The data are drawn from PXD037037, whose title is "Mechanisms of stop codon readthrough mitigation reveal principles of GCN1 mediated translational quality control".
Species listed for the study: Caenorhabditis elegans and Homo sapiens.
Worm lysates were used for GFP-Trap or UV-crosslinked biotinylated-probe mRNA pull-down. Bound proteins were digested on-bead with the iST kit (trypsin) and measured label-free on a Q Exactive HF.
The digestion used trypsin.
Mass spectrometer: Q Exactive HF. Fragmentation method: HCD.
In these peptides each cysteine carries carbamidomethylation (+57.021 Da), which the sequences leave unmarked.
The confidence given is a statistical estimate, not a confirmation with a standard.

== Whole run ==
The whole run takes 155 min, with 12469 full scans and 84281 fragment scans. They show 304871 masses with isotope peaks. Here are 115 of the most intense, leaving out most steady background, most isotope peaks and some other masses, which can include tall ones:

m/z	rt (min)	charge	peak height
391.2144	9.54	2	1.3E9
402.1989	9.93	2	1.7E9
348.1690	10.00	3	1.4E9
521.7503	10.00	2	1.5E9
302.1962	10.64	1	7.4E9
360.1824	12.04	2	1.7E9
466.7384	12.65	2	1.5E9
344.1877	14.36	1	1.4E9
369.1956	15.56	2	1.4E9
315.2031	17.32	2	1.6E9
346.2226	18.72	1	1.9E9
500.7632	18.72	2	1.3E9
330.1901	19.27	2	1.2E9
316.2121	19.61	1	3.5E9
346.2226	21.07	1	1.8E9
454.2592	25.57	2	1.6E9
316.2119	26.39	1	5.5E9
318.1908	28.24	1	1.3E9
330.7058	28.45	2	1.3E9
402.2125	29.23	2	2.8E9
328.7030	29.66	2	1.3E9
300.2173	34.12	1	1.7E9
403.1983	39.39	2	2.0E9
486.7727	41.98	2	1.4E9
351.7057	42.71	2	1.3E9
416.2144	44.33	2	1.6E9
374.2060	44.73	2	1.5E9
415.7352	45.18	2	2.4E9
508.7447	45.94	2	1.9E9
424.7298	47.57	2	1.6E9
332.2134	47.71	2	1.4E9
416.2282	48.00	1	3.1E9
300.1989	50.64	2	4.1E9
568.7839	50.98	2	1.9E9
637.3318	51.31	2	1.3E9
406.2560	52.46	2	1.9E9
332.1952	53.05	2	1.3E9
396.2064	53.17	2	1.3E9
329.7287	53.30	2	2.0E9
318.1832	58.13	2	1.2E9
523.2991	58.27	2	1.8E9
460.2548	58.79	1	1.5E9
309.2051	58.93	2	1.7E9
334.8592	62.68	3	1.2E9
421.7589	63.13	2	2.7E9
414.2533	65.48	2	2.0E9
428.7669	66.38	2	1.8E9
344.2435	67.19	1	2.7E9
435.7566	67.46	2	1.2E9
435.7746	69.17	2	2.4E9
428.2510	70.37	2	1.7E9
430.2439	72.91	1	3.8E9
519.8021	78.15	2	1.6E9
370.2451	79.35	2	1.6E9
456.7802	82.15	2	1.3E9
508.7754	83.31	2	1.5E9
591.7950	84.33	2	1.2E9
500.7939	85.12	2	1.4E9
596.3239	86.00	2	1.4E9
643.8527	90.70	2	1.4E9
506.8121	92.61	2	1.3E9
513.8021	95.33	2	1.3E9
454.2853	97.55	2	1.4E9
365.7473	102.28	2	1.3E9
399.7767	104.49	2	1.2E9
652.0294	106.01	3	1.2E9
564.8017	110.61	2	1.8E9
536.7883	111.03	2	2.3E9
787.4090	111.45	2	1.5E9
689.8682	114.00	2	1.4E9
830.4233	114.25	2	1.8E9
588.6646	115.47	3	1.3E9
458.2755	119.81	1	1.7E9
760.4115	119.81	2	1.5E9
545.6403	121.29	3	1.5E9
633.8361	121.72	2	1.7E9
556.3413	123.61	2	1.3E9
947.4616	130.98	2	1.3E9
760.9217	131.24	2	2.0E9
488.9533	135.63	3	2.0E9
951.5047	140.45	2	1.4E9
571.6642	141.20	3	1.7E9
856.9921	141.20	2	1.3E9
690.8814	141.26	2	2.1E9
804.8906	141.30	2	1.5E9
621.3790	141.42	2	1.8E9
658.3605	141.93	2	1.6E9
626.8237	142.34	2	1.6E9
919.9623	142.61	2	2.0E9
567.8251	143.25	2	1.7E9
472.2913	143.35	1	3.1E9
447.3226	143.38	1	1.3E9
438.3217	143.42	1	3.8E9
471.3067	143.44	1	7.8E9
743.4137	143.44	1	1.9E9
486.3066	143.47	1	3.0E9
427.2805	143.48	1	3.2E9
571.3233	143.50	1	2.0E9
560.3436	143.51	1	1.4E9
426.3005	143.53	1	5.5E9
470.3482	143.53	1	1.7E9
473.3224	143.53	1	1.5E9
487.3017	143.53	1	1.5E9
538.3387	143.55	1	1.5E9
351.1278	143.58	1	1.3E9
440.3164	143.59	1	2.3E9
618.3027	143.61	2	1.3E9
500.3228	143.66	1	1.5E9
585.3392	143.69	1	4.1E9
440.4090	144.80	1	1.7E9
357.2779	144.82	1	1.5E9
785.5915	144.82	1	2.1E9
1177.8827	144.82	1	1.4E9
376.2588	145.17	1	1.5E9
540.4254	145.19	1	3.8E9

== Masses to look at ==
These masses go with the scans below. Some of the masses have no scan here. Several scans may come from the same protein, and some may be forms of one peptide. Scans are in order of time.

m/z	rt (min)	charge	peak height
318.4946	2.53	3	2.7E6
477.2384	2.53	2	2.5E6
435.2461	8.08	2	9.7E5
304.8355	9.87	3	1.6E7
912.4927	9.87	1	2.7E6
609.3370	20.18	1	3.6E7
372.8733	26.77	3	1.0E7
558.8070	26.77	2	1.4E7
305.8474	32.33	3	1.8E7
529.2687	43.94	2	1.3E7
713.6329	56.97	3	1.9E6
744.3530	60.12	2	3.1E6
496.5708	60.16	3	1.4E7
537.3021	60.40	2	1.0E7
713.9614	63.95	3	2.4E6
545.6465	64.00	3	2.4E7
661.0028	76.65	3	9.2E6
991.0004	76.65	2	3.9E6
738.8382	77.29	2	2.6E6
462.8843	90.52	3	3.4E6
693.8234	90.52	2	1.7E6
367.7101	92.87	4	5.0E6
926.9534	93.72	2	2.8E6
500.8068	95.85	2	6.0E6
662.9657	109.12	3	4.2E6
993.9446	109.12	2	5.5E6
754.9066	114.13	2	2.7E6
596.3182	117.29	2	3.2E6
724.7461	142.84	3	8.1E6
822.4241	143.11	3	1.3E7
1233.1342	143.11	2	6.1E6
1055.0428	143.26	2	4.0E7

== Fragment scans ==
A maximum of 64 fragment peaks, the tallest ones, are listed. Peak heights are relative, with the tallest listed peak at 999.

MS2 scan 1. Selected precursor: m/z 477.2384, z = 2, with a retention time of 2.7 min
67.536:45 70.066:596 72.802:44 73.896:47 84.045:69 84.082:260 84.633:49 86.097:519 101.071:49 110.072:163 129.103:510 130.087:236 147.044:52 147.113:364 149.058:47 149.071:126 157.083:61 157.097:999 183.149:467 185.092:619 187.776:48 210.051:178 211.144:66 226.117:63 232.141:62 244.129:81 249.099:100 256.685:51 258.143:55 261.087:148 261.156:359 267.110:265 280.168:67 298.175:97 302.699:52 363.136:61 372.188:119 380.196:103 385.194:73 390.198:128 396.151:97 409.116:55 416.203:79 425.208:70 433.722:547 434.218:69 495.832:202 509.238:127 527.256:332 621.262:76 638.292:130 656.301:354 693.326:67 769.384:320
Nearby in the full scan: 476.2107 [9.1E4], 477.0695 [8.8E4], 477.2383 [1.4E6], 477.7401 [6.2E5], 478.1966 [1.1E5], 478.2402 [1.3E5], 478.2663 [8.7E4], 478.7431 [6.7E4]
Proposed peptide: SPIEHENK (confidence 0.99)
From: Vitellogenin-4 (vit-4, P18947)
Peak labels: imm P = 70.066; imm E-18 = 84.045; imm K-17 = 84.082; imm L/I = 86.097; imm H = 110.072; y(1)-18 = 129.103; y(1)-17 = 130.087; y(1) = 147.113; a(2) = 157.097; PI-28 internal = 183.149; b(2) = 185.092; PI internal = 211.144; y(2)-17 = 244.129; EH-18 internal = 249.099; y(2) = 261.156; EH internal = 267.110; b(3)-18 = 280.168; b(3) = 298.175; y(3)-18 = 372.188; IEH internal = 380.196; y(6)^2 = 385.194; y(3) = 390.198; EHE internal = 396.151; y(7)-17^2 = 425.208; y(7)^2 = 433.722; IEHE internal = 509.238; y(4) = 527.256; y(5)-18 = 638.292; y(5) = 656.301; b(6) = 693.326; y(6) = 769.384

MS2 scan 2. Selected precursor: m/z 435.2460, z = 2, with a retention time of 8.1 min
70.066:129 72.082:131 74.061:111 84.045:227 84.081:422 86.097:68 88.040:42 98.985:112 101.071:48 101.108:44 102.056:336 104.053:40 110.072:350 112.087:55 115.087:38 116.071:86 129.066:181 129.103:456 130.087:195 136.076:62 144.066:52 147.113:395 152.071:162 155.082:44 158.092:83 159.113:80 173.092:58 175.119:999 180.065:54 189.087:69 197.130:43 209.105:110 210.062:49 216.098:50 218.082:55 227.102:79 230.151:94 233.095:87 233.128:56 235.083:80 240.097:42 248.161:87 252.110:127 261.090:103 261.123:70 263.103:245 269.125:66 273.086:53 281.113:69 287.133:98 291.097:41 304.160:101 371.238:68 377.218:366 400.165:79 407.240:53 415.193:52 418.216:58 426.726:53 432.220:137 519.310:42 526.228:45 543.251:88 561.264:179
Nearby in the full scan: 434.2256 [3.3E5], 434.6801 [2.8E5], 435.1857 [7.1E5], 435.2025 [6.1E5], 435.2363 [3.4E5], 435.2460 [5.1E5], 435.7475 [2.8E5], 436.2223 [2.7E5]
Proposed peptide: NHVAVTTK (confidence 0.95)
From: Zinc finger protein lin-13 (lin-13, Q11107)
Peak labels: imm V = 72.082; imm T = 74.061; imm K-17 = 84.081; imm K = 101.108; imm H = 110.072; y(1)-18 = 129.103; y(1)-17 = 130.087; y(1) = 147.113; y(2)-18 = 230.151; b(2)-17 = 235.083; y(2) = 248.161; b(2) = 252.110; precursor-17^2 = 426.726; y(5) = 519.310

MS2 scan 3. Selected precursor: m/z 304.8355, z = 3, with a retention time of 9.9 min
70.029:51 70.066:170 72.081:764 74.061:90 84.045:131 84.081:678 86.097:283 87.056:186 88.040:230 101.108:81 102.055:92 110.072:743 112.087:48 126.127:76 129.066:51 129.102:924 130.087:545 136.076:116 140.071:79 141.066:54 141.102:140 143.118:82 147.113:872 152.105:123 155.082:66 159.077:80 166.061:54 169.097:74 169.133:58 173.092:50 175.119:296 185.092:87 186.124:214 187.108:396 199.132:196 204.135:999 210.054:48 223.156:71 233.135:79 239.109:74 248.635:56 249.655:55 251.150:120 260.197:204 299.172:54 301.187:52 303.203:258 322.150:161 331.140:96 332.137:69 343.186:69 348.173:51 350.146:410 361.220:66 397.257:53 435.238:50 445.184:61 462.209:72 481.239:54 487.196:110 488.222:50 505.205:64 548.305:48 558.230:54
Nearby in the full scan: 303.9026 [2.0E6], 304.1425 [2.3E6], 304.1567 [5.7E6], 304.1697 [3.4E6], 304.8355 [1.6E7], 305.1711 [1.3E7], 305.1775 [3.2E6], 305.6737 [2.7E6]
Proposed peptide: NLHSSAVGK (confidence 0.98)
From: MICOS complex subunit MIC60-2 (immt-2, Q9XXN2)
Peak labels: imm V = 72.081; y(1)^2 = 74.061; imm K-17 = 84.081; imm L/I = 86.097; a(1) = 87.056; imm K = 101.108; imm H = 110.072; y(1)-18 = 129.102; y(1)-17 = 130.087; SA-18 internal = 141.066; y(1) = 147.113; y(3)^2 = 152.105; SA internal = 159.077; y(2)-18 = 186.124; y(2)-17 = 187.108; y(2) = 204.135; LH-28 internal = 223.156; LH internal = 251.150; y(3) = 303.203; y(7)^2 = 343.186; y(6) = 548.305

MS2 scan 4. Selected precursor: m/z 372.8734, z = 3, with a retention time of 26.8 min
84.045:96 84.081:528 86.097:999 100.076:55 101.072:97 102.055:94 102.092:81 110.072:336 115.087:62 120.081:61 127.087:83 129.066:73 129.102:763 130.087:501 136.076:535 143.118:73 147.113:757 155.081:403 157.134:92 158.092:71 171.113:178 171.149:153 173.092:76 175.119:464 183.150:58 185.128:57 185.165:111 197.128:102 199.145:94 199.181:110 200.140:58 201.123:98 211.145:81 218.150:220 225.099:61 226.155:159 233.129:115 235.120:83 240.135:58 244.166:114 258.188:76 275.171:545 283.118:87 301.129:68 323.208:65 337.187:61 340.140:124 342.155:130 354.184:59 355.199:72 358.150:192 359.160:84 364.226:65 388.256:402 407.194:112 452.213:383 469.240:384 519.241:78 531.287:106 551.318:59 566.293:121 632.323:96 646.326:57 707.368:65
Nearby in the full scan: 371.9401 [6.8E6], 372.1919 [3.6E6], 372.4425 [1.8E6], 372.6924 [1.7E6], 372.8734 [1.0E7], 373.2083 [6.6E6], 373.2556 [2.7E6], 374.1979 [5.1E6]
Proposed peptide: KPENPYIGAK (confidence 0.99)
From: MICOS complex subunit MIC60-2 (immt-2, Q9XXN2)
Peak labels: imm E-18 = 84.045; imm K-17 = 84.081; imm L/I = 86.097; GA-28 internal = 101.072; imm E = 102.055; GA internal = 129.066; y(1)-18 = 129.102; y(1)-17 = 130.087; imm Y = 136.076; IG-28 internal = 143.118; y(1) = 147.113; IG internal = 171.113; y(2)-18 = 200.140; y(2)-17 = 201.123; y(2) = 218.150; b(2) = 226.155; y(3) = 275.171; b(3)-18 = 337.187; b(3) = 355.199; y(4) = 388.256; b(4)-17 = 452.213; b(4) = 469.240; y(5) = 551.318; b(5) = 566.293

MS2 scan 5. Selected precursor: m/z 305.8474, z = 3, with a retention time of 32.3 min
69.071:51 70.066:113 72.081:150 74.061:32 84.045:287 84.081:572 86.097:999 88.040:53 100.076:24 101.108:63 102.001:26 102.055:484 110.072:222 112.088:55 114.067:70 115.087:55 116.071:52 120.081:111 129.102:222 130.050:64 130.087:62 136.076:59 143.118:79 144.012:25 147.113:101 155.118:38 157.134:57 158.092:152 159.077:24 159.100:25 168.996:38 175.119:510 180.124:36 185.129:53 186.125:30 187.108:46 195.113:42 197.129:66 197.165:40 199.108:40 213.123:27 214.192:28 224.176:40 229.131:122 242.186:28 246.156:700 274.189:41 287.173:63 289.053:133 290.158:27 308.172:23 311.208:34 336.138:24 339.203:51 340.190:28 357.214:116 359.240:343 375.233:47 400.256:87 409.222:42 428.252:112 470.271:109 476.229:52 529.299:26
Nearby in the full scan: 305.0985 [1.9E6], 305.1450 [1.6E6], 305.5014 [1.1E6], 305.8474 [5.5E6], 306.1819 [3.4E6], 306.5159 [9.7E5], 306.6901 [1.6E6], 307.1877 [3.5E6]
Proposed peptide: KLDAELAR (confidence 0.98)
From: MICOS complex subunit MIC60-2 (immt-2, Q9XXN2)
Peak labels: imm E-18 = 84.045; imm K-17 = 84.081; imm L/I = 86.097; imm D = 88.040; a(1) = 101.108; imm E = 102.055; imm R-17 = 112.088; LA-28 internal = 157.134; y(1)-17 = 158.092; y(1) = 175.119; y(3)^2 = 180.124; LA internal = 185.129; a(2) = 214.192; b(2)-18 = 224.176; y(2)-17 = 229.131; b(2) = 242.186; y(2) = 246.156; b(3)-18 = 339.203; b(3)-17 = 340.190; b(3) = 357.214; y(3) = 359.240; a(4) = 400.256; b(4) = 428.252; y(4)-18 = 470.271

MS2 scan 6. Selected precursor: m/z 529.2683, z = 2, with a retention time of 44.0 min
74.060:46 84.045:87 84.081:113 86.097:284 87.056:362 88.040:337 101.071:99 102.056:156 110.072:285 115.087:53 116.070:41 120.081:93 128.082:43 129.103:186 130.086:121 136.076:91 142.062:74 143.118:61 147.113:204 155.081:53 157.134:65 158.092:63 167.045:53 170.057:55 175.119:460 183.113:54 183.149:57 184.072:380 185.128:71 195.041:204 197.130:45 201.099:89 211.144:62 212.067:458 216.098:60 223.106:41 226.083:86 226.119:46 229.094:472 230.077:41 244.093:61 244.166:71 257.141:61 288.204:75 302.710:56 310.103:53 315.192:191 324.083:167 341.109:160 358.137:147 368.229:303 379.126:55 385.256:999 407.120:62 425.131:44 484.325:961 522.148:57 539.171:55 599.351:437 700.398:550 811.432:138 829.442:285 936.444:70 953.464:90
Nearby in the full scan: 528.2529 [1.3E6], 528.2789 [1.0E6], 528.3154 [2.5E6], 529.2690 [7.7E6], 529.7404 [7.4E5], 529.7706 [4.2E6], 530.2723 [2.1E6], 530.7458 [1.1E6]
Proposed peptide: NNETDVPLR (confidence 0.99)
From: ABC transporter, class E (abce-1, Q9U2K8)
Peak labels: imm T = 74.060; imm E-18 = 84.045; imm L/I = 86.097; a(1) = 87.056; imm D = 88.040; imm E = 102.056; y(1)-17 = 158.092; y(1) = 175.119; PL-28 internal = 183.149; VP internal = 197.130; a(2) = 201.099; PL internal = 211.144; b(2)-17 = 212.067; NE-28 internal = 216.098; NE-18 internal = 226.083; b(2) = 229.094; NE internal = 244.093; y(2) = 288.204; b(3)-17 = 341.109; b(3) = 358.137; y(3)-17 = 368.229; y(3) = 385.256; y(4) = 484.325; y(5) = 599.351; y(6) = 700.398; y(7)-18 = 811.432; y(7) = 829.442

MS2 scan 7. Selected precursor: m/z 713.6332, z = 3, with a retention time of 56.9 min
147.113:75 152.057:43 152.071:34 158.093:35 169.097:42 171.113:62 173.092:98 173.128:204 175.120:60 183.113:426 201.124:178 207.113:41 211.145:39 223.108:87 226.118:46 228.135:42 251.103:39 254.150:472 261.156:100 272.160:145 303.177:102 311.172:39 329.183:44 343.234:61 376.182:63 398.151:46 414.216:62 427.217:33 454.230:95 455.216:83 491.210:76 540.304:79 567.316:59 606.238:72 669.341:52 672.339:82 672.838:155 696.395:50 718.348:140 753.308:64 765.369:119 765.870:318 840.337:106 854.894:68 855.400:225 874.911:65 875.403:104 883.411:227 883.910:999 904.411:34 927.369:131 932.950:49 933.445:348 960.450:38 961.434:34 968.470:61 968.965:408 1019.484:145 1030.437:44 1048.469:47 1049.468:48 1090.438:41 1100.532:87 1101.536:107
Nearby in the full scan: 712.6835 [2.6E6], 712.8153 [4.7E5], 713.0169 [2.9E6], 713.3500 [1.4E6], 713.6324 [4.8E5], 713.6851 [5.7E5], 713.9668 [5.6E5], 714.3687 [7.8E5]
Proposed peptide: YLHQGCTTSYSSFDDDNK isolated at M+1 (confidence 0.90)
From: Germline survival defective-1 (gls-1, Q8I4M5)
Peak labels: y(1) = 147.113; y(2) = 261.156; y(3) = 376.182; b(3) = 414.216; y(4) = 491.210; y(5) = 606.238; y(6) = 753.308; y(7) = 840.337; y(8) = 927.369; b(8) = 961.434; b(9)-18 = 1030.437; y(9) = 1090.438

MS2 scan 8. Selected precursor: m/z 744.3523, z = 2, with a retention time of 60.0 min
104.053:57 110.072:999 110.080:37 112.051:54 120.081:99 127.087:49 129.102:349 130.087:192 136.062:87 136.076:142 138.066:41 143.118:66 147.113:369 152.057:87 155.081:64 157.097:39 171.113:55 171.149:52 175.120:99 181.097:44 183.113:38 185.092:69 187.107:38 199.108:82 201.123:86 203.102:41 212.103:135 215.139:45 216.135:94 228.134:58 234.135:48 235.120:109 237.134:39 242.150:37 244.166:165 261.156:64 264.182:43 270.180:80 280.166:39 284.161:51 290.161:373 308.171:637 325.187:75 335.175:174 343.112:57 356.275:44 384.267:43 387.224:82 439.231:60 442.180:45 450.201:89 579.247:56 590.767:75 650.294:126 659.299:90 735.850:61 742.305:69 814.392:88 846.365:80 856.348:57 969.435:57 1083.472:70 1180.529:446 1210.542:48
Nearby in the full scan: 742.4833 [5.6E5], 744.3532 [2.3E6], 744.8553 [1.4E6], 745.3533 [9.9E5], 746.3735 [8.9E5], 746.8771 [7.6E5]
Proposed peptide: AVHPNLNYEDGMK (confidence 0.99)
From: MICOS complex subunit MIC60-2 (immt-2, Q9XXN2)
Peak labels: imm M = 104.053; imm H = 110.072; y(1)-18 = 129.102; y(1)-17 = 130.087; imm Y = 136.076; a(2) = 143.118; y(1) = 147.113; b(2) = 171.113; PN internal = 212.103; NL internal = 228.134; HP internal = 235.120; VH internal = 237.134; b(3)-18 = 290.161; b(3) = 308.171; PNL internal = 325.187; y(3) = 335.175; PNLN internal = 439.231; y(4) = 450.201; y(5) = 579.247; y(10)^2 = 590.767; y(11)-18^2 = 650.294; y(11)^2 = 659.299; y(6) = 742.305; y(7) = 856.348; y(8) = 969.435; y(9) = 1083.472; y(10) = 1180.529; b(11) = 1210.542

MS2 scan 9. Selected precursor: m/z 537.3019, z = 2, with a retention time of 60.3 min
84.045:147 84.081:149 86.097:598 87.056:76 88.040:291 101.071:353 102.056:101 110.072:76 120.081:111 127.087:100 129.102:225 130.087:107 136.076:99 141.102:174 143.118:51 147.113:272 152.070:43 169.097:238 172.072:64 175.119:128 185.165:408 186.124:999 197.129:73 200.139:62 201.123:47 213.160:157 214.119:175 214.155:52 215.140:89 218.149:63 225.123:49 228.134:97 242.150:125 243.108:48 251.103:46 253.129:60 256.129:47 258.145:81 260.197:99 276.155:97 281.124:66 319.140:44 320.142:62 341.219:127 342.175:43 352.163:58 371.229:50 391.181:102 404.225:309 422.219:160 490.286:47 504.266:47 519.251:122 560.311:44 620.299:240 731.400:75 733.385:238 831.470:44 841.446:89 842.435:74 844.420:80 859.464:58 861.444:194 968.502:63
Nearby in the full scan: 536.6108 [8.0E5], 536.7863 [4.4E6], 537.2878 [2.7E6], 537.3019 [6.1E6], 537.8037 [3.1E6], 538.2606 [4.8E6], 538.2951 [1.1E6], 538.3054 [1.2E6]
Proposed peptide: VLQLTDGATR (confidence 0.99)
From: MICOS complex subunit MIC60-2 (immt-2, Q9XXN2)
Peak labels: imm Q-17 = 84.045; imm L/I = 86.097; imm D = 88.040; imm Q = 101.071; y(1) = 175.119; a(2) = 185.165; b(2) = 213.160; b(3) = 341.219; y(4) = 404.225; y(8)-18^2 = 422.219; y(5) = 519.251; y(6) = 620.299; y(7) = 733.385; y(8)-17 = 844.420; y(8) = 861.444

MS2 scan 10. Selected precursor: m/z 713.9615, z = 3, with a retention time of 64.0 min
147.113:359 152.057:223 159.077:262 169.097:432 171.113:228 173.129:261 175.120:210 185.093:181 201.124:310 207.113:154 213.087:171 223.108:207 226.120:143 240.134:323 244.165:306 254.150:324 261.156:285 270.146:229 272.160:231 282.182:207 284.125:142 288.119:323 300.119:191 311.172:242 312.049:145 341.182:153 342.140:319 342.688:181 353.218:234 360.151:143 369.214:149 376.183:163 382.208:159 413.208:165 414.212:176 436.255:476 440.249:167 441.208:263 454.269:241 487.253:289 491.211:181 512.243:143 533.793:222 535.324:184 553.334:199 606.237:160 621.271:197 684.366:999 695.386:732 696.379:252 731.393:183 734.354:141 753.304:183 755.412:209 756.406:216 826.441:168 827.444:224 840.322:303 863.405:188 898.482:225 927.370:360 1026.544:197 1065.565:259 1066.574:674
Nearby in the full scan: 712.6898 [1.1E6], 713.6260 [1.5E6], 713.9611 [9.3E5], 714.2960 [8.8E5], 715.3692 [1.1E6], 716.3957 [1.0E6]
Proposed peptide: YLHQ(deam)GCTTSYSSFDDDNK isolated at M+1 (confidence 0.85)
From: Germline survival defective-1 (gls-1, Q8I4M5)
Peak labels: y(1) = 147.113; y(2) = 261.156; y(3) = 376.183; b(3) = 414.212; y(4) = 491.211; y(5) = 606.237; y(6) = 753.304; y(8) = 927.370

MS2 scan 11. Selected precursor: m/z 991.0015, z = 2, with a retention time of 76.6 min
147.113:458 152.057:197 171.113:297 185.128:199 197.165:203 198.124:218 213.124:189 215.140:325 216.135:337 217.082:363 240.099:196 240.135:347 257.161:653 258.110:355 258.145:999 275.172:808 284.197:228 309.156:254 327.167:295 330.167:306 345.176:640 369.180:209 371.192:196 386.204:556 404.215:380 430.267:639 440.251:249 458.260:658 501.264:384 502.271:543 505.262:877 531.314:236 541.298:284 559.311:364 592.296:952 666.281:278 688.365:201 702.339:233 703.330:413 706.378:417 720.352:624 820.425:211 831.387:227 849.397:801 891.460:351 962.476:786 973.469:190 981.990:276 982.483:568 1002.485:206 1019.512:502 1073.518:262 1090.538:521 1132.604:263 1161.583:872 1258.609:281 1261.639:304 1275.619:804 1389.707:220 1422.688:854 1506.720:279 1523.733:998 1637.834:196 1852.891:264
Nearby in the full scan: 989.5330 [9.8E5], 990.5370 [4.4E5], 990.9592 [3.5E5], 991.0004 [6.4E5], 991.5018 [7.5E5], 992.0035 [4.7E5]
Proposed peptide: KSEITFNAQLEQSTEQK (confidence 0.99)
From: Vitellogenin-4 (vit-4, P18947) (or a close relative)
Peak labels: y(1) = 147.113; b(2)-18 = 198.124; IT internal = 215.140; b(2) = 216.135; SE internal = 217.082; EQ-18 internal = 240.099; y(2)-18 = 257.161; EQ internal = 258.110; y(2)-17 = 258.145; y(2) = 275.172; b(3)-18 = 327.167; SEI internal = 330.167; b(3) = 345.176; QLE internal = 371.192; y(3)-18 = 386.204; y(3) = 404.215; a(4) = 430.267; b(4)-18 = 440.251; b(4) = 458.260; b(9)-18^2 = 501.264; y(4) = 505.262; a(5) = 531.314; b(5)-18 = 541.298; b(5) = 559.311; y(5) = 592.296; b(6)-18 = 688.365; y(6)-18 = 702.339; y(6)-17 = 703.330; b(6) = 706.378; y(6) = 720.352; b(7) = 820.425; y(7)-18 = 831.387; y(7) = 849.397; b(8) = 891.460; y(8) = 962.476; precursor-18^2 = 981.990; precursor-17^2 = 982.483; b(9)-17 = 1002.485; b(9) = 1019.512; y(9)-17 = 1073.518; y(9) = 1090.538; b(10) = 1132.604; y(10) = 1161.583; y(11)-17 = 1258.609; b(11) = 1261.639; y(11) = 1275.619; b(12) = 1389.707; y(12) = 1422.688; y(13)-17 = 1506.720; y(13) = 1523.733; y(16) = 1852.891

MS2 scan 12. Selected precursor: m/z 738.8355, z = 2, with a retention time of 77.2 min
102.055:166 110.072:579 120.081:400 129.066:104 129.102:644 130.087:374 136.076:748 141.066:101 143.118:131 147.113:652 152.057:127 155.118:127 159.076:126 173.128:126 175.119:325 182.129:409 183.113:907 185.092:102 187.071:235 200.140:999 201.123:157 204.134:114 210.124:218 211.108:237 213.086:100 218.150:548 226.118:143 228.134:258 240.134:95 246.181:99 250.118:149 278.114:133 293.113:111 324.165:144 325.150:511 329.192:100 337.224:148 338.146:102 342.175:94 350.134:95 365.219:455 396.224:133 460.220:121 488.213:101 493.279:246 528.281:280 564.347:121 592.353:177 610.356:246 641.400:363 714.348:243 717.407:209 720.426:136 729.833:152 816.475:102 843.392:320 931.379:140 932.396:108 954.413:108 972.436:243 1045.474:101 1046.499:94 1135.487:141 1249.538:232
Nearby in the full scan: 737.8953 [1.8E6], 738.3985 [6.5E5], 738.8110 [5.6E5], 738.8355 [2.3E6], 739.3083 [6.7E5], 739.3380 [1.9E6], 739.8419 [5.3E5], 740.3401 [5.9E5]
Proposed peptide: QVNYEEGEYFAK (confidence 0.99)
From: Ras-related protein rab-39 (rab-39, Q18969)
Peak labels: imm E = 102.055; imm F = 120.081; y(1)-18 = 129.102; y(1)-17 = 130.087; imm Y = 136.076; y(1) = 147.113; EG-28 internal = 159.076; EG internal = 187.071; a(2) = 200.140; y(2)-17 = 201.123; b(2)-18 = 210.124; b(2)-17 = 211.108; y(2) = 218.150; b(2) = 228.134; NY-28 internal = 250.118; NY internal = 278.114; YE internal = 293.113; b(3)-18 = 324.165; b(3)-17 = 325.150; b(3) = 342.175; GEY internal = 350.134; y(3) = 365.219; b(4)-17 = 488.213; y(4) = 528.281; y(6) = 714.348; precursor-18^2 = 729.833; y(7) = 843.392; b(8)-18 = 931.379; y(8)-18 = 954.413; y(8) = 972.436; y(9) = 1135.487; y(10) = 1249.538

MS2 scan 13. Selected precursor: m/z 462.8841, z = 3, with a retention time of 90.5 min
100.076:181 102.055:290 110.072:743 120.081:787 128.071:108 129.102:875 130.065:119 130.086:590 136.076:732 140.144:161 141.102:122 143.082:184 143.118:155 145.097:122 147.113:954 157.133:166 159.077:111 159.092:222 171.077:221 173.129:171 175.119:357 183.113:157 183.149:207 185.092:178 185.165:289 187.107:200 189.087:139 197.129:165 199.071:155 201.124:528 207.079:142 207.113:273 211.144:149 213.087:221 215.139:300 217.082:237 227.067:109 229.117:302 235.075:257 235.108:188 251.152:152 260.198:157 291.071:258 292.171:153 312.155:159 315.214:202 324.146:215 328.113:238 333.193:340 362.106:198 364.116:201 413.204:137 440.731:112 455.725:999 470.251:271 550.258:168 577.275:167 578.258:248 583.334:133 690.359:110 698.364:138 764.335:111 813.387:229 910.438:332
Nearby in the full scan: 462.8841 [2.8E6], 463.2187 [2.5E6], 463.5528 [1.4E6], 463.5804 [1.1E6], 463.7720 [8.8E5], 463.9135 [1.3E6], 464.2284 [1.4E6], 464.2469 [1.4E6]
Proposed peptide: M(ox)SELPDDLHWK (confidence 0.99)
From: Ectonucleotide pyrophosphatase/phosphodiesterase family member 6 (CELE_T03G6.3, Q22129)
Peak labels: imm E = 102.055; imm H = 110.072; y(1)-18 = 129.102; y(1)-17 = 130.086; y(1) = 147.113; imm W = 159.092; b(2)-64 = 171.077; a(2) = 207.079; b(2) = 235.075; y(4)^2 = 292.171; PDD internal = 328.113; y(2) = 333.193; b(3) = 364.116; b(4)-64 = 413.204; y(7)^2 = 455.725; y(3) = 470.251; PDDLH internal = 578.258; y(4) = 583.334; y(5) = 698.364; PDDLHW internal = 764.335; y(6) = 813.387; y(7) = 910.438

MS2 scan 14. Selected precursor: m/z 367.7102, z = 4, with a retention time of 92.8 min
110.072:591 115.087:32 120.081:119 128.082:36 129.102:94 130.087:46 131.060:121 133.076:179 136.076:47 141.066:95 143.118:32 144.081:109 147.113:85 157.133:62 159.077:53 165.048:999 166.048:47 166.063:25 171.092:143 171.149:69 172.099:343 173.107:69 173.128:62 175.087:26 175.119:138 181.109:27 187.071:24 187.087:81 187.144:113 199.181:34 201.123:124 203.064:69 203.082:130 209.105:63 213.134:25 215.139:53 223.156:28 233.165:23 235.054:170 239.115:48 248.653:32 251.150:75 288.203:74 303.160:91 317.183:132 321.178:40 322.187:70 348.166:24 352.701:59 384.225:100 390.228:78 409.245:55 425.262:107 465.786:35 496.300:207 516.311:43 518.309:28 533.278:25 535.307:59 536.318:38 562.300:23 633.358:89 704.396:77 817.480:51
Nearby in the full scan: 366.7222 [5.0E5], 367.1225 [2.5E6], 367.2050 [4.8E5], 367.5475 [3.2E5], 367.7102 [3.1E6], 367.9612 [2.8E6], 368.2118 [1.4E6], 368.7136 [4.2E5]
Proposed peptide: ADLHTILAHAHLR (confidence 0.99)
From: MICOS complex subunit MIC60-2 (immt-2, Q9XXN2)
Peak labels: imm H = 110.072; a(2) = 159.077; y(1) = 175.119; b(2) = 187.071; y(3)^2 = 213.134; y(4)^2 = 248.653; y(2) = 288.203; y(5)^2 = 317.183; LAH internal = 322.187; y(6)^2 = 352.701; y(10)^3 = 390.228; y(7)^2 = 409.245; y(3) = 425.262; y(8)^2 = 465.786; y(4) = 496.300; y(9)^2 = 516.311; y(5) = 633.358; y(6) = 704.396; y(7) = 817.480

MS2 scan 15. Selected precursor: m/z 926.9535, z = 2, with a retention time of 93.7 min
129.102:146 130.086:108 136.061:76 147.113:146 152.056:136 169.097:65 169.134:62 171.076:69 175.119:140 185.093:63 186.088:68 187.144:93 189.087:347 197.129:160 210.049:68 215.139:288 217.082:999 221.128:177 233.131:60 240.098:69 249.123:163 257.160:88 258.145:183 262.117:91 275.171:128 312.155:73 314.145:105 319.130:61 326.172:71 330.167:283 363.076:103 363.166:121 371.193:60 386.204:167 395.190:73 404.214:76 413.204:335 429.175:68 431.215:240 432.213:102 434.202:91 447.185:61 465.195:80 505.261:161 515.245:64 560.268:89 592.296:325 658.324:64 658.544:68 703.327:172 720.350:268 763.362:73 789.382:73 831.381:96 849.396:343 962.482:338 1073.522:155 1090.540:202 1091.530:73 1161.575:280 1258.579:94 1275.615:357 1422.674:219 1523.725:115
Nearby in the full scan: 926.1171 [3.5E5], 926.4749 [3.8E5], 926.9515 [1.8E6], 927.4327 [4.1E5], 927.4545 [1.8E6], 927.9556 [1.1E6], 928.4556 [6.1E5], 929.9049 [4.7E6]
Compared with scan 11, the neutral mass is about 128.10 Da lighter. The peaks in common include scan 11's y(6), y(7), y(8), y(9), y(10), y(11), y(12) and y(13). Moved by the same mass: scan 11's b(3) to 217.082 (b(2) here), b(4) to 330.167 (b(3) here), b(5) to 431.215 (b(4) here), b(8) to 763.362 (b(7) here).
Proposed peptide: SEITFNAQLEQSTEQK (confidence 0.99)
From: Vitellogenin-4 (vit-4, P18947) (or a close relative)
Peak labels: y(1)-18 = 129.102; y(1)-17 = 130.086; y(1) = 147.113; NA internal = 186.088; IT-28 internal = 187.144; a(2) = 189.087; IT-18 internal = 197.129; IT internal = 215.139; b(2) = 217.082; TF-28 internal = 221.128; TF internal = 249.123; y(2)-18 = 257.160; y(2)-17 = 258.145; FN internal = 262.117; y(2) = 275.171; b(3)-18 = 312.155; NAQ internal = 314.145; b(3) = 330.167; TFN internal = 363.166; QLE internal = 371.193; y(3)-18 = 386.204; y(3) = 404.214; b(4)-18 = 413.204; b(4) = 431.215; TFNA internal = 434.202; y(4) = 505.261; b(5)-18 = 560.268; y(5) = 592.296; y(6)-17 = 703.327; y(6) = 720.350; b(7) = 763.362; y(7)-18 = 831.381; y(7) = 849.396; y(8) = 962.482; y(9)-17 = 1073.522; y(9) = 1090.540; y(10) = 1161.575; y(11)-17 = 1258.579; y(11) = 1275.615; y(12) = 1422.674; y(13) = 1523.725

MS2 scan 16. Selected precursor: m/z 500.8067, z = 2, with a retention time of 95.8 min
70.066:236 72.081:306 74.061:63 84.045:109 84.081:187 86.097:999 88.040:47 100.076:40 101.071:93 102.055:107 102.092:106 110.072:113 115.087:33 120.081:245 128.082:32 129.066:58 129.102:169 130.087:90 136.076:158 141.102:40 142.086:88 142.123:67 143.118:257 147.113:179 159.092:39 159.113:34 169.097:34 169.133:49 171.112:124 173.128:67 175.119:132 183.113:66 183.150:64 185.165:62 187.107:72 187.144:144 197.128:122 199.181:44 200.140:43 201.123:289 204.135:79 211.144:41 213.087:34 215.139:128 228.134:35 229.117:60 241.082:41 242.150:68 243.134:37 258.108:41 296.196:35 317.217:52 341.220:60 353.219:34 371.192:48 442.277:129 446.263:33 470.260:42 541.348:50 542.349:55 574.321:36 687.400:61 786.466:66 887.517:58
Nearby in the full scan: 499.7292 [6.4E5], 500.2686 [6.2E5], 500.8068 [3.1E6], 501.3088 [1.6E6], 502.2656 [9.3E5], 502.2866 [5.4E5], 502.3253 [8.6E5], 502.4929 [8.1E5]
Proposed peptide: ITVLQEIGK (confidence 0.99)
From: Germline survival defective-1 (gls-1, Q8I4M5)
Peak labels: imm V = 72.081; imm T = 74.061; imm E-18 = 84.045; imm K-17 = 84.081; imm L/I = 86.097; imm Q = 101.071; imm E = 102.055; y(1)-18 = 129.102; y(1)-17 = 130.087; y(1) = 147.113; y(2)-17 = 187.107; a(2) = 187.144; b(2)-18 = 197.128; y(2) = 204.135; b(2) = 215.139; b(3)-18 = 296.196; y(3) = 317.217; VLQ internal = 341.220; LQE internal = 371.192; y(4) = 446.263; VLQE internal = 470.260; y(5) = 574.321; y(6) = 687.400; y(7) = 786.466; y(8) = 887.517

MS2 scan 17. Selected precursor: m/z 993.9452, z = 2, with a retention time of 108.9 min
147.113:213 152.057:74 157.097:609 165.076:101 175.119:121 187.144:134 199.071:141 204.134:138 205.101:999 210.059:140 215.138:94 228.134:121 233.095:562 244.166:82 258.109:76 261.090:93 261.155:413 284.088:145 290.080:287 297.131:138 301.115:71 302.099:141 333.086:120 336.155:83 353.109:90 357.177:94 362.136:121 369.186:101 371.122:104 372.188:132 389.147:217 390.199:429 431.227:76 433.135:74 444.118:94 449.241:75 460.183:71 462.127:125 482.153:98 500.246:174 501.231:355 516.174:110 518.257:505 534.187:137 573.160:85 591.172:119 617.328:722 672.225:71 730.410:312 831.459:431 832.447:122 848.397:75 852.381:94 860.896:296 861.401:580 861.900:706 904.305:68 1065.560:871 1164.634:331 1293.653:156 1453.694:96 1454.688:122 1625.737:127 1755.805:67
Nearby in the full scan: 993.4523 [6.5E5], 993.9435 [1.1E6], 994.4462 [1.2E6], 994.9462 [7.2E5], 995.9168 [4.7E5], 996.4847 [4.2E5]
Proposed peptide: TMEGDCEVAYTIVQEGGK (confidence 0.99)
From: Vitellogenin-4 (vit-4, P18947)
Peak labels: y(1) = 147.113; TI-28 internal = 187.144; y(2) = 204.134; a(2) = 205.101; TI internal = 215.138; VQ internal = 228.134; b(2) = 233.095; QE internal = 258.109; ME internal = 261.090; y(3) = 261.155; EGD-18 internal = 284.088; CE internal = 290.080; EGD internal = 302.099; GDC internal = 333.086; AYT internal = 336.155; VQE internal = 357.177; b(3) = 362.136; y(4)-18 = 372.188; CEV internal = 389.147; y(4) = 390.199; AYTI internal = 449.241; CEVA internal = 460.183; EGDC internal = 462.127; y(5)-18 = 500.246; y(5)-17 = 501.231; b(5)-18 = 516.174; y(5) = 518.257; b(5) = 534.187; y(6) = 617.328; y(7) = 730.410; y(8) = 831.459; b(8)-18 = 904.305; y(10) = 1065.560; y(11) = 1164.634; y(12) = 1293.653; y(13) = 1453.694; y(13) iso1 = 1454.688; y(15) = 1625.737

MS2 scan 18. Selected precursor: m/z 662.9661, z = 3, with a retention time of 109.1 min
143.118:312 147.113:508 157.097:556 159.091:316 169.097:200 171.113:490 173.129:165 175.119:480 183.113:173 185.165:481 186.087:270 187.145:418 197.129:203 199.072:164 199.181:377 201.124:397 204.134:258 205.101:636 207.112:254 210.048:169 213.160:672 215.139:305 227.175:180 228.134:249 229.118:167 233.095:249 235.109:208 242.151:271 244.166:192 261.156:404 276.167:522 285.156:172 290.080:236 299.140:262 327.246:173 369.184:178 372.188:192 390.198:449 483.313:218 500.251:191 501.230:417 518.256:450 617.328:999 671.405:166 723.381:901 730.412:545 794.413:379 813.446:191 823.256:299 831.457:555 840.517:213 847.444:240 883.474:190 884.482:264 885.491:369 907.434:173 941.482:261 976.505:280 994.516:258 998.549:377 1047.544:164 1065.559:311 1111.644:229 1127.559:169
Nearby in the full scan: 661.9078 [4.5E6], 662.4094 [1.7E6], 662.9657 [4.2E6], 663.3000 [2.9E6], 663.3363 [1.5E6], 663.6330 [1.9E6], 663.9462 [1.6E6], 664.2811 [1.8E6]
The same neutral mass as scan 17, at another charge and at about the same time. Recurring here: that scan's y(2), y(3), y(4), y(5), y(6), y(7), y(8) and y(10).
Proposed peptide: TMEGDCEVAYTIVQEGGK (confidence 0.99)
From: Vitellogenin-4 (vit-4, P18947)
Peak labels: y(1) = 147.113; y(2) = 204.134; a(2) = 205.101; b(2) = 233.095; y(3) = 261.156; y(4)-18 = 372.188; y(4) = 390.198; y(5)-18 = 500.251; y(5)-17 = 501.230; y(5) = 518.256; y(6) = 617.328; y(7) = 730.412; y(8)-18 = 813.446; b(7) = 823.256; y(8) = 831.457; y(9)-18 = 976.505; y(9) = 994.516; y(10)-18 = 1047.544; y(10) = 1065.559

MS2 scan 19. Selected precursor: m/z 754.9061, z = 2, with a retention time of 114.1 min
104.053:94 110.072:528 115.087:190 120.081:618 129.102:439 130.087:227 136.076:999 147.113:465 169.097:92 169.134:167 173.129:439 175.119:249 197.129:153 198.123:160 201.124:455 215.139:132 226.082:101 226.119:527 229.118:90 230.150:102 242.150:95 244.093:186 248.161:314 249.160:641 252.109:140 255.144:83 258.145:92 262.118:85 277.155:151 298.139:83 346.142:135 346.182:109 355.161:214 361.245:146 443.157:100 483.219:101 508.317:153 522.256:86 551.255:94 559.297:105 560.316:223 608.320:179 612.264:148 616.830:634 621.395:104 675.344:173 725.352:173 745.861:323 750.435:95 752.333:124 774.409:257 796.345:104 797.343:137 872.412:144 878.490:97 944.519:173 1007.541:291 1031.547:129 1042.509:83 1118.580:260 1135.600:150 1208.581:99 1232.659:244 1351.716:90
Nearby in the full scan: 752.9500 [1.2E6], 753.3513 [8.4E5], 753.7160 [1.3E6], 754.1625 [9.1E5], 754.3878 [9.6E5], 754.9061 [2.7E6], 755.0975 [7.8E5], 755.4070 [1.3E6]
Proposed peptide: IYPQEQELFLTK (confidence 0.99)
From: Chromo domain-containing protein (cec-6, Q22430)
Peak labels: imm F = 120.081; y(1)-18 = 129.102; y(1)-17 = 130.087; imm Y = 136.076; y(1) = 147.113; LT-18 internal = 197.129; PQ-28 internal = 198.123; LT internal = 215.139; PQ internal = 226.119; y(2)-18 = 230.150; y(2) = 248.161; a(2) = 249.160; b(2) = 277.155; PQE internal = 355.161; y(3) = 361.245; PQEQ internal = 483.219; y(4) = 508.317; y(9)-18^2 = 559.297; y(10)-17^2 = 608.320; PQEQE internal = 612.264; y(10)^2 = 616.830; y(5) = 621.395; y(6) = 750.435; y(8) = 1007.541; y(9)-17 = 1118.580; y(9) = 1135.600; y(10) = 1232.659

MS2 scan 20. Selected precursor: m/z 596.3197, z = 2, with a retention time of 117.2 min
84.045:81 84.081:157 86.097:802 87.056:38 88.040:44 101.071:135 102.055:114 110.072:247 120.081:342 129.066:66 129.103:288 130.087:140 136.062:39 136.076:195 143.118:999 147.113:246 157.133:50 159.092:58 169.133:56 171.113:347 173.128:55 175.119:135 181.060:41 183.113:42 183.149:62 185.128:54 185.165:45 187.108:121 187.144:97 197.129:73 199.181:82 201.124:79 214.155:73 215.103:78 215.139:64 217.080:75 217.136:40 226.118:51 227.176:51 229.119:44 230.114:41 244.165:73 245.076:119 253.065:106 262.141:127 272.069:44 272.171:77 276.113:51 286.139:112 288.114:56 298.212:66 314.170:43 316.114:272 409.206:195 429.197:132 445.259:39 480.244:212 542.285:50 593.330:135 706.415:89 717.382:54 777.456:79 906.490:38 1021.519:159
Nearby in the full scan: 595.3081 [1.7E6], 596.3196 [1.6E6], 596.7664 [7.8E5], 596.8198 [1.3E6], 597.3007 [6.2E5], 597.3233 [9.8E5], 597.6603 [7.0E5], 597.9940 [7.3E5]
Proposed peptide: AVDEALLAFDK (confidence 0.99)
From: RING-type domain-containing protein (CELE_T20F5.6, P91482)
Peak labels: imm E-18 = 84.045; imm K-17 = 84.081; imm L/I = 86.097; imm D = 88.040; imm E = 102.055; imm F = 120.081; y(1)-18 = 129.103; y(1)-17 = 130.087; a(2) = 143.118; y(1) = 147.113; AL-28 internal = 157.133; b(2) = 171.113; AL internal = 185.128; VD-28 internal = 187.108; LL-28 internal = 199.181; VD internal = 215.103; DE-28 internal = 217.080; LL internal = 227.176; DE internal = 245.076; y(2) = 262.141; b(3) = 286.139; ALL internal = 298.212; EAL internal = 314.170; DEA internal = 316.114; y(3) = 409.206; DEAL internal = 429.197; y(4) = 480.244; y(5) = 593.330; y(6) = 706.415; y(7) = 777.456; y(8) = 906.490; y(9) = 1021.519

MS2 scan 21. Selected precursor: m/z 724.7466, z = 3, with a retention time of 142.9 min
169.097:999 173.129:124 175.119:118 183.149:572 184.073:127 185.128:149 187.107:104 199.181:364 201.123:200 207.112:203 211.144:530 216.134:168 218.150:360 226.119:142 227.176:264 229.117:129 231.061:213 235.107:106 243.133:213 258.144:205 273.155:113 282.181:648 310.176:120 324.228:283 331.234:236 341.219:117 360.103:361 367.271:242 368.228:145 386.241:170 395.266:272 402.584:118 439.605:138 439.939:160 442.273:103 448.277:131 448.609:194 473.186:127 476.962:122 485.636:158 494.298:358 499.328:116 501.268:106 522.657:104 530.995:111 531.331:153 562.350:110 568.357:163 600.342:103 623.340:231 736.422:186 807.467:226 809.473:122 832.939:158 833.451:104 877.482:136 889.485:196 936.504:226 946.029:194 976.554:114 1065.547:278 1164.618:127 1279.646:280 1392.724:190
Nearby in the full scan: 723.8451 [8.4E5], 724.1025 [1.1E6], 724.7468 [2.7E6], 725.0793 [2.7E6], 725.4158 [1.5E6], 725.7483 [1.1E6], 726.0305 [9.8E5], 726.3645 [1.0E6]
Proposed peptide: APIILGSKLDVEEALEYLAK (confidence 0.99)
From: Fructose-1,6-bisphosphatase isozyme 2 (fbp-1, G5EBJ7)
Peak labels: b(2) = 169.097; PI-28 internal = 183.149; AL internal = 185.128; II-28 internal = 199.181; y(2)-17 = 201.123; PI internal = 211.144; SK internal = 216.134; y(2) = 218.150; II internal = 227.176; LD internal = 229.117; LE internal = 243.133; LGS internal = 258.144; GSK internal = 273.155; b(3) = 282.181; PII internal = 324.228; y(3) = 331.234; a(4) = 367.271; LGSK internal = 386.241; b(4) = 395.266; DVEE internal = 473.186; y(4) = 494.298; y(5) = 623.340; y(6) = 736.422; y(7) = 807.467; y(15)^2 = 832.939; y(16)^2 = 889.485; y(8) = 936.504; y(17)^2 = 946.029; y(9) = 1065.547; y(10) = 1164.618; y(11) = 1279.646; y(12) = 1392.724

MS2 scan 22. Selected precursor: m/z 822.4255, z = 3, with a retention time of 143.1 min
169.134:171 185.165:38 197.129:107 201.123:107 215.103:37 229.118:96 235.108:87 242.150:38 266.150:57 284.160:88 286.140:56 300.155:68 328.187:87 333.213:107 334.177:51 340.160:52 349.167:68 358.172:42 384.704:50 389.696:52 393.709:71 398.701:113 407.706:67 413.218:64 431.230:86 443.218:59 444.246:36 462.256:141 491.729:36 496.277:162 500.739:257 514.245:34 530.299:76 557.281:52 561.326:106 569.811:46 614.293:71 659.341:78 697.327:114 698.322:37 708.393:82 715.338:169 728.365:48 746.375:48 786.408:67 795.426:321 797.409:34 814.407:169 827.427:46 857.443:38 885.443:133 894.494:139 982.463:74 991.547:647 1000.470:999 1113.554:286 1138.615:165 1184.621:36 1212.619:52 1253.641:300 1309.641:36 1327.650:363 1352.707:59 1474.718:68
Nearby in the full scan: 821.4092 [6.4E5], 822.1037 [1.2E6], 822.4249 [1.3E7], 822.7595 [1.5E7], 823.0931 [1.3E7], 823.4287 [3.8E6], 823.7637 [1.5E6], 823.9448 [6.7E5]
Proposed peptide: EAREQTVADLVDFPVSFVESVK (confidence 0.99)
From: Vitellogenin-4 (vit-4, P18947) (or a close relative)
Peak labels: PV-28 internal = 169.134; PV internal = 197.129; TV internal = 201.123; VD internal = 215.103; DL internal = 229.118; b(4)-17^2 = 235.108; PVS-18 internal = 266.150; PVS internal = 284.160; VAD internal = 286.140; ADL internal = 300.155; DLV internal = 328.187; y(3) = 333.213; VSF internal = 334.177; b(3)-17 = 340.160; b(6)-18^2 = 349.167; b(6)^2 = 358.172; b(7)-18^2 = 398.701; b(7)^2 = 407.706; FPVS internal = 431.230; y(4)-18 = 444.246; y(4) = 462.256; b(9)-18^2 = 491.729; y(9)^2 = 496.277; b(9)^2 = 500.739; PVSFV internal = 530.299; b(10)^2 = 557.281; y(5) = 561.326; y(10)^2 = 569.811; b(5) = 614.293; PVSFVE internal = 659.341; b(6)-18 = 697.327; y(6) = 708.393; b(6) = 715.338; a(7) = 786.408; y(7) = 795.426; b(7) = 814.407; a(8) = 857.443; b(8) = 885.443; y(8) = 894.494; b(9)-18 = 982.463; y(9) = 991.547; b(9) = 1000.470; b(10) = 1113.554; y(10) = 1138.615; a(11) = 1184.621; b(11) = 1212.619; y(11) = 1253.641; b(12)-18 = 1309.641; b(12) = 1327.650; y(12) = 1352.707; b(13) = 1474.718

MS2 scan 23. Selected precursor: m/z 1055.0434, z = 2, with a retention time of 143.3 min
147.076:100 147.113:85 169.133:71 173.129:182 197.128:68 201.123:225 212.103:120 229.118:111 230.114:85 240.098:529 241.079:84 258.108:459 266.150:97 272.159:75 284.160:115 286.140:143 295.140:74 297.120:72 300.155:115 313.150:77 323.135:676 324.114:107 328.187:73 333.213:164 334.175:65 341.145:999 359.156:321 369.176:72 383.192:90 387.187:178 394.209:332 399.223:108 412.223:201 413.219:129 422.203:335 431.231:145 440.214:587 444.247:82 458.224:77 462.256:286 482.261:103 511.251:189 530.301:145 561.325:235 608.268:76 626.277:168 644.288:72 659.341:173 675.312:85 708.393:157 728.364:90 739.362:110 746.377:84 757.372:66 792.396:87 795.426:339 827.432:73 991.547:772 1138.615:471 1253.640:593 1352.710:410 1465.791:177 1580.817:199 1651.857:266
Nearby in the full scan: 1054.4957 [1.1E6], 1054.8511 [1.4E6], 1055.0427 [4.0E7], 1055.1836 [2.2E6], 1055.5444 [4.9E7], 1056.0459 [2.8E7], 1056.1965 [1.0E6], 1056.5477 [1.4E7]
Against scan 22, this peptide measures about 356.18 Da lighter. Recurring here: that scan's y(4), y(5), y(6), y(7), y(9), y(10), y(11) and y(12). Shifted by that mass: that scan's b(5) to 258.108 (b(2) here), b(6) to 359.156 (b(3) here), b(7) to 458.224 (b(4) here), b(9) to 644.288 (b(6) here), b(10) to 757.372 (b(7) here).
Proposed peptide: EQTVADLVDFPVSFVESVK (confidence 0.99)
From: Vitellogenin-4 (vit-4, P18947) (or a close relative)
Peak labels: y(1) = 147.113; PV-28 internal = 169.133; TV-28 internal = 173.129; PV internal = 197.128; TV internal = 201.123; DL internal = 229.118; a(2) = 230.114; b(2)-18 = 240.098; b(2)-17 = 241.079; b(2) = 258.108; PVS-18 internal = 266.150; TVA internal = 272.159; PVS internal = 284.160; VAD internal = 286.140; ADL internal = 300.155; DLV internal = 328.187; y(3) = 333.213; VSF internal = 334.175; b(3)-18 = 341.145; b(3) = 359.156; TVAD internal = 387.187; VADL internal = 399.223; FPVS internal = 431.231; b(4)-18 = 440.214; y(4)-18 = 444.247; b(4) = 458.224; y(4) = 462.256; b(5)-18 = 511.251; PVSFV internal = 530.301; y(5) = 561.325; b(6)-18 = 626.277; b(6) = 644.288; PVSFVE internal = 659.341; y(6) = 708.393; b(7)-18 = 739.362; b(7) = 757.372; y(7) = 795.426; y(9) = 991.547; y(10) = 1138.615; y(11) = 1253.640; y(12) = 1352.710; y(13) = 1465.791; y(14) = 1580.817; y(15) = 1651.857

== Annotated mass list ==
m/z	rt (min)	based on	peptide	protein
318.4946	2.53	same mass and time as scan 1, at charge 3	SPIEHENK	vit-4
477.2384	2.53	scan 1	SPIEHENK	vit-4
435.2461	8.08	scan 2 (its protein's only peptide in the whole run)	NHVAVTTK	lin-13 (rests on one peptide)
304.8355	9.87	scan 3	NLHSSAVGK	immt-2
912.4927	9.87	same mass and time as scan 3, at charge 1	NLHSSAVGK	immt-2
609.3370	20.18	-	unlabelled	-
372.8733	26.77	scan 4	KPENPYIGAK	immt-2
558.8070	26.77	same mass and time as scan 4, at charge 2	KPENPYIGAK	immt-2
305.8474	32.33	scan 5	KLDAELAR	immt-2
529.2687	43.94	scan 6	NNETDVPLR	abce-1
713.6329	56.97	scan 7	YLHQGCTTSYSSFDDDNK isolated at M+1	gls-1
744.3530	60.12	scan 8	AVHPNLNYEDGMK	immt-2
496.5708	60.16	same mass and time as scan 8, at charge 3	AVHPNLNYEDGMK	immt-2
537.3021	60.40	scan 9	VLQLTDGATR	immt-2
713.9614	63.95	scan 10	YLHQ(deam)GCTTSYSSFDDDNK isolated at M+1	gls-1
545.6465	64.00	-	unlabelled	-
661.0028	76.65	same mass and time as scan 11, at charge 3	KSEITFNAQLEQSTEQK	vit-4 (or a close relative)
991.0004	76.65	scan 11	KSEITFNAQLEQSTEQK	vit-4 (or a close relative)
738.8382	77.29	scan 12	QVNYEEGEYFAK	rab-39
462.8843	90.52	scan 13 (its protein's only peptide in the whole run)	M(ox)SELPDDLHWK	Ectonucleotide pyrophosphatase/phosphodiesterase family member 6 (Q22129) (rests on one peptide)
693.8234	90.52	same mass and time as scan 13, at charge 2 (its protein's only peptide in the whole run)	M(ox)SELPDDLHWK	Ectonucleotide pyrophosphatase/phosphodiesterase family member 6 (Q22129) (rests on one peptide)
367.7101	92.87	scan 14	ADLHTILAHAHLR	immt-2
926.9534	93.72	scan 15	SEITFNAQLEQSTEQK	vit-4 (or a close relative)
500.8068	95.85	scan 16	ITVLQEIGK	gls-1
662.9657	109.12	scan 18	TMEGDCEVAYTIVQEGGK	vit-4
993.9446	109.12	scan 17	TMEGDCEVAYTIVQEGGK	vit-4
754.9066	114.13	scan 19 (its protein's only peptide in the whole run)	IYPQEQELFLTK	cec-6 (rests on one peptide)
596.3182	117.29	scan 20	AVDEALLAFDK	RING-type domain-containing protein (P91482)
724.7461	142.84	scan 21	APIILGSKLDVEEALEYLAK	fbp-1
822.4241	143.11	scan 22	EAREQTVADLVDFPVSFVESVK	vit-4 (or a close relative)
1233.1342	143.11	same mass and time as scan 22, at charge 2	EAREQTVADLVDFPVSFVESVK	vit-4 (or a close relative)
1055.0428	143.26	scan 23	EQTVADLVDFPVSFVESVK	vit-4 (or a close relative)

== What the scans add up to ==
- Scans 1, 11, 15, 17, 18, 22 and 23: 6 peptides of Vitellogenin-4 (vit-4, P18947). These scans cover residues 177-194, 1114-1121, 1164-1180 and 1574-1595 of its 1603 residues. 4 of the peptides could also come from a close relative.
- Scans 3, 4, 5, 8, 9 and 14: 6 peptides of MICOS complex subunit MIC60-2 (immt-2, Q9XXN2). These scans cover residues 127-136, 297-309, 313-325, 378-385, 426-434 and 609-618 of its 654 residues.
- Scans 7, 10 and 16: 2 peptides of Germline survival defective-1 (gls-1, Q8I4M5). These scans cover residues 607-615 and 771-788 of its 1052 residues.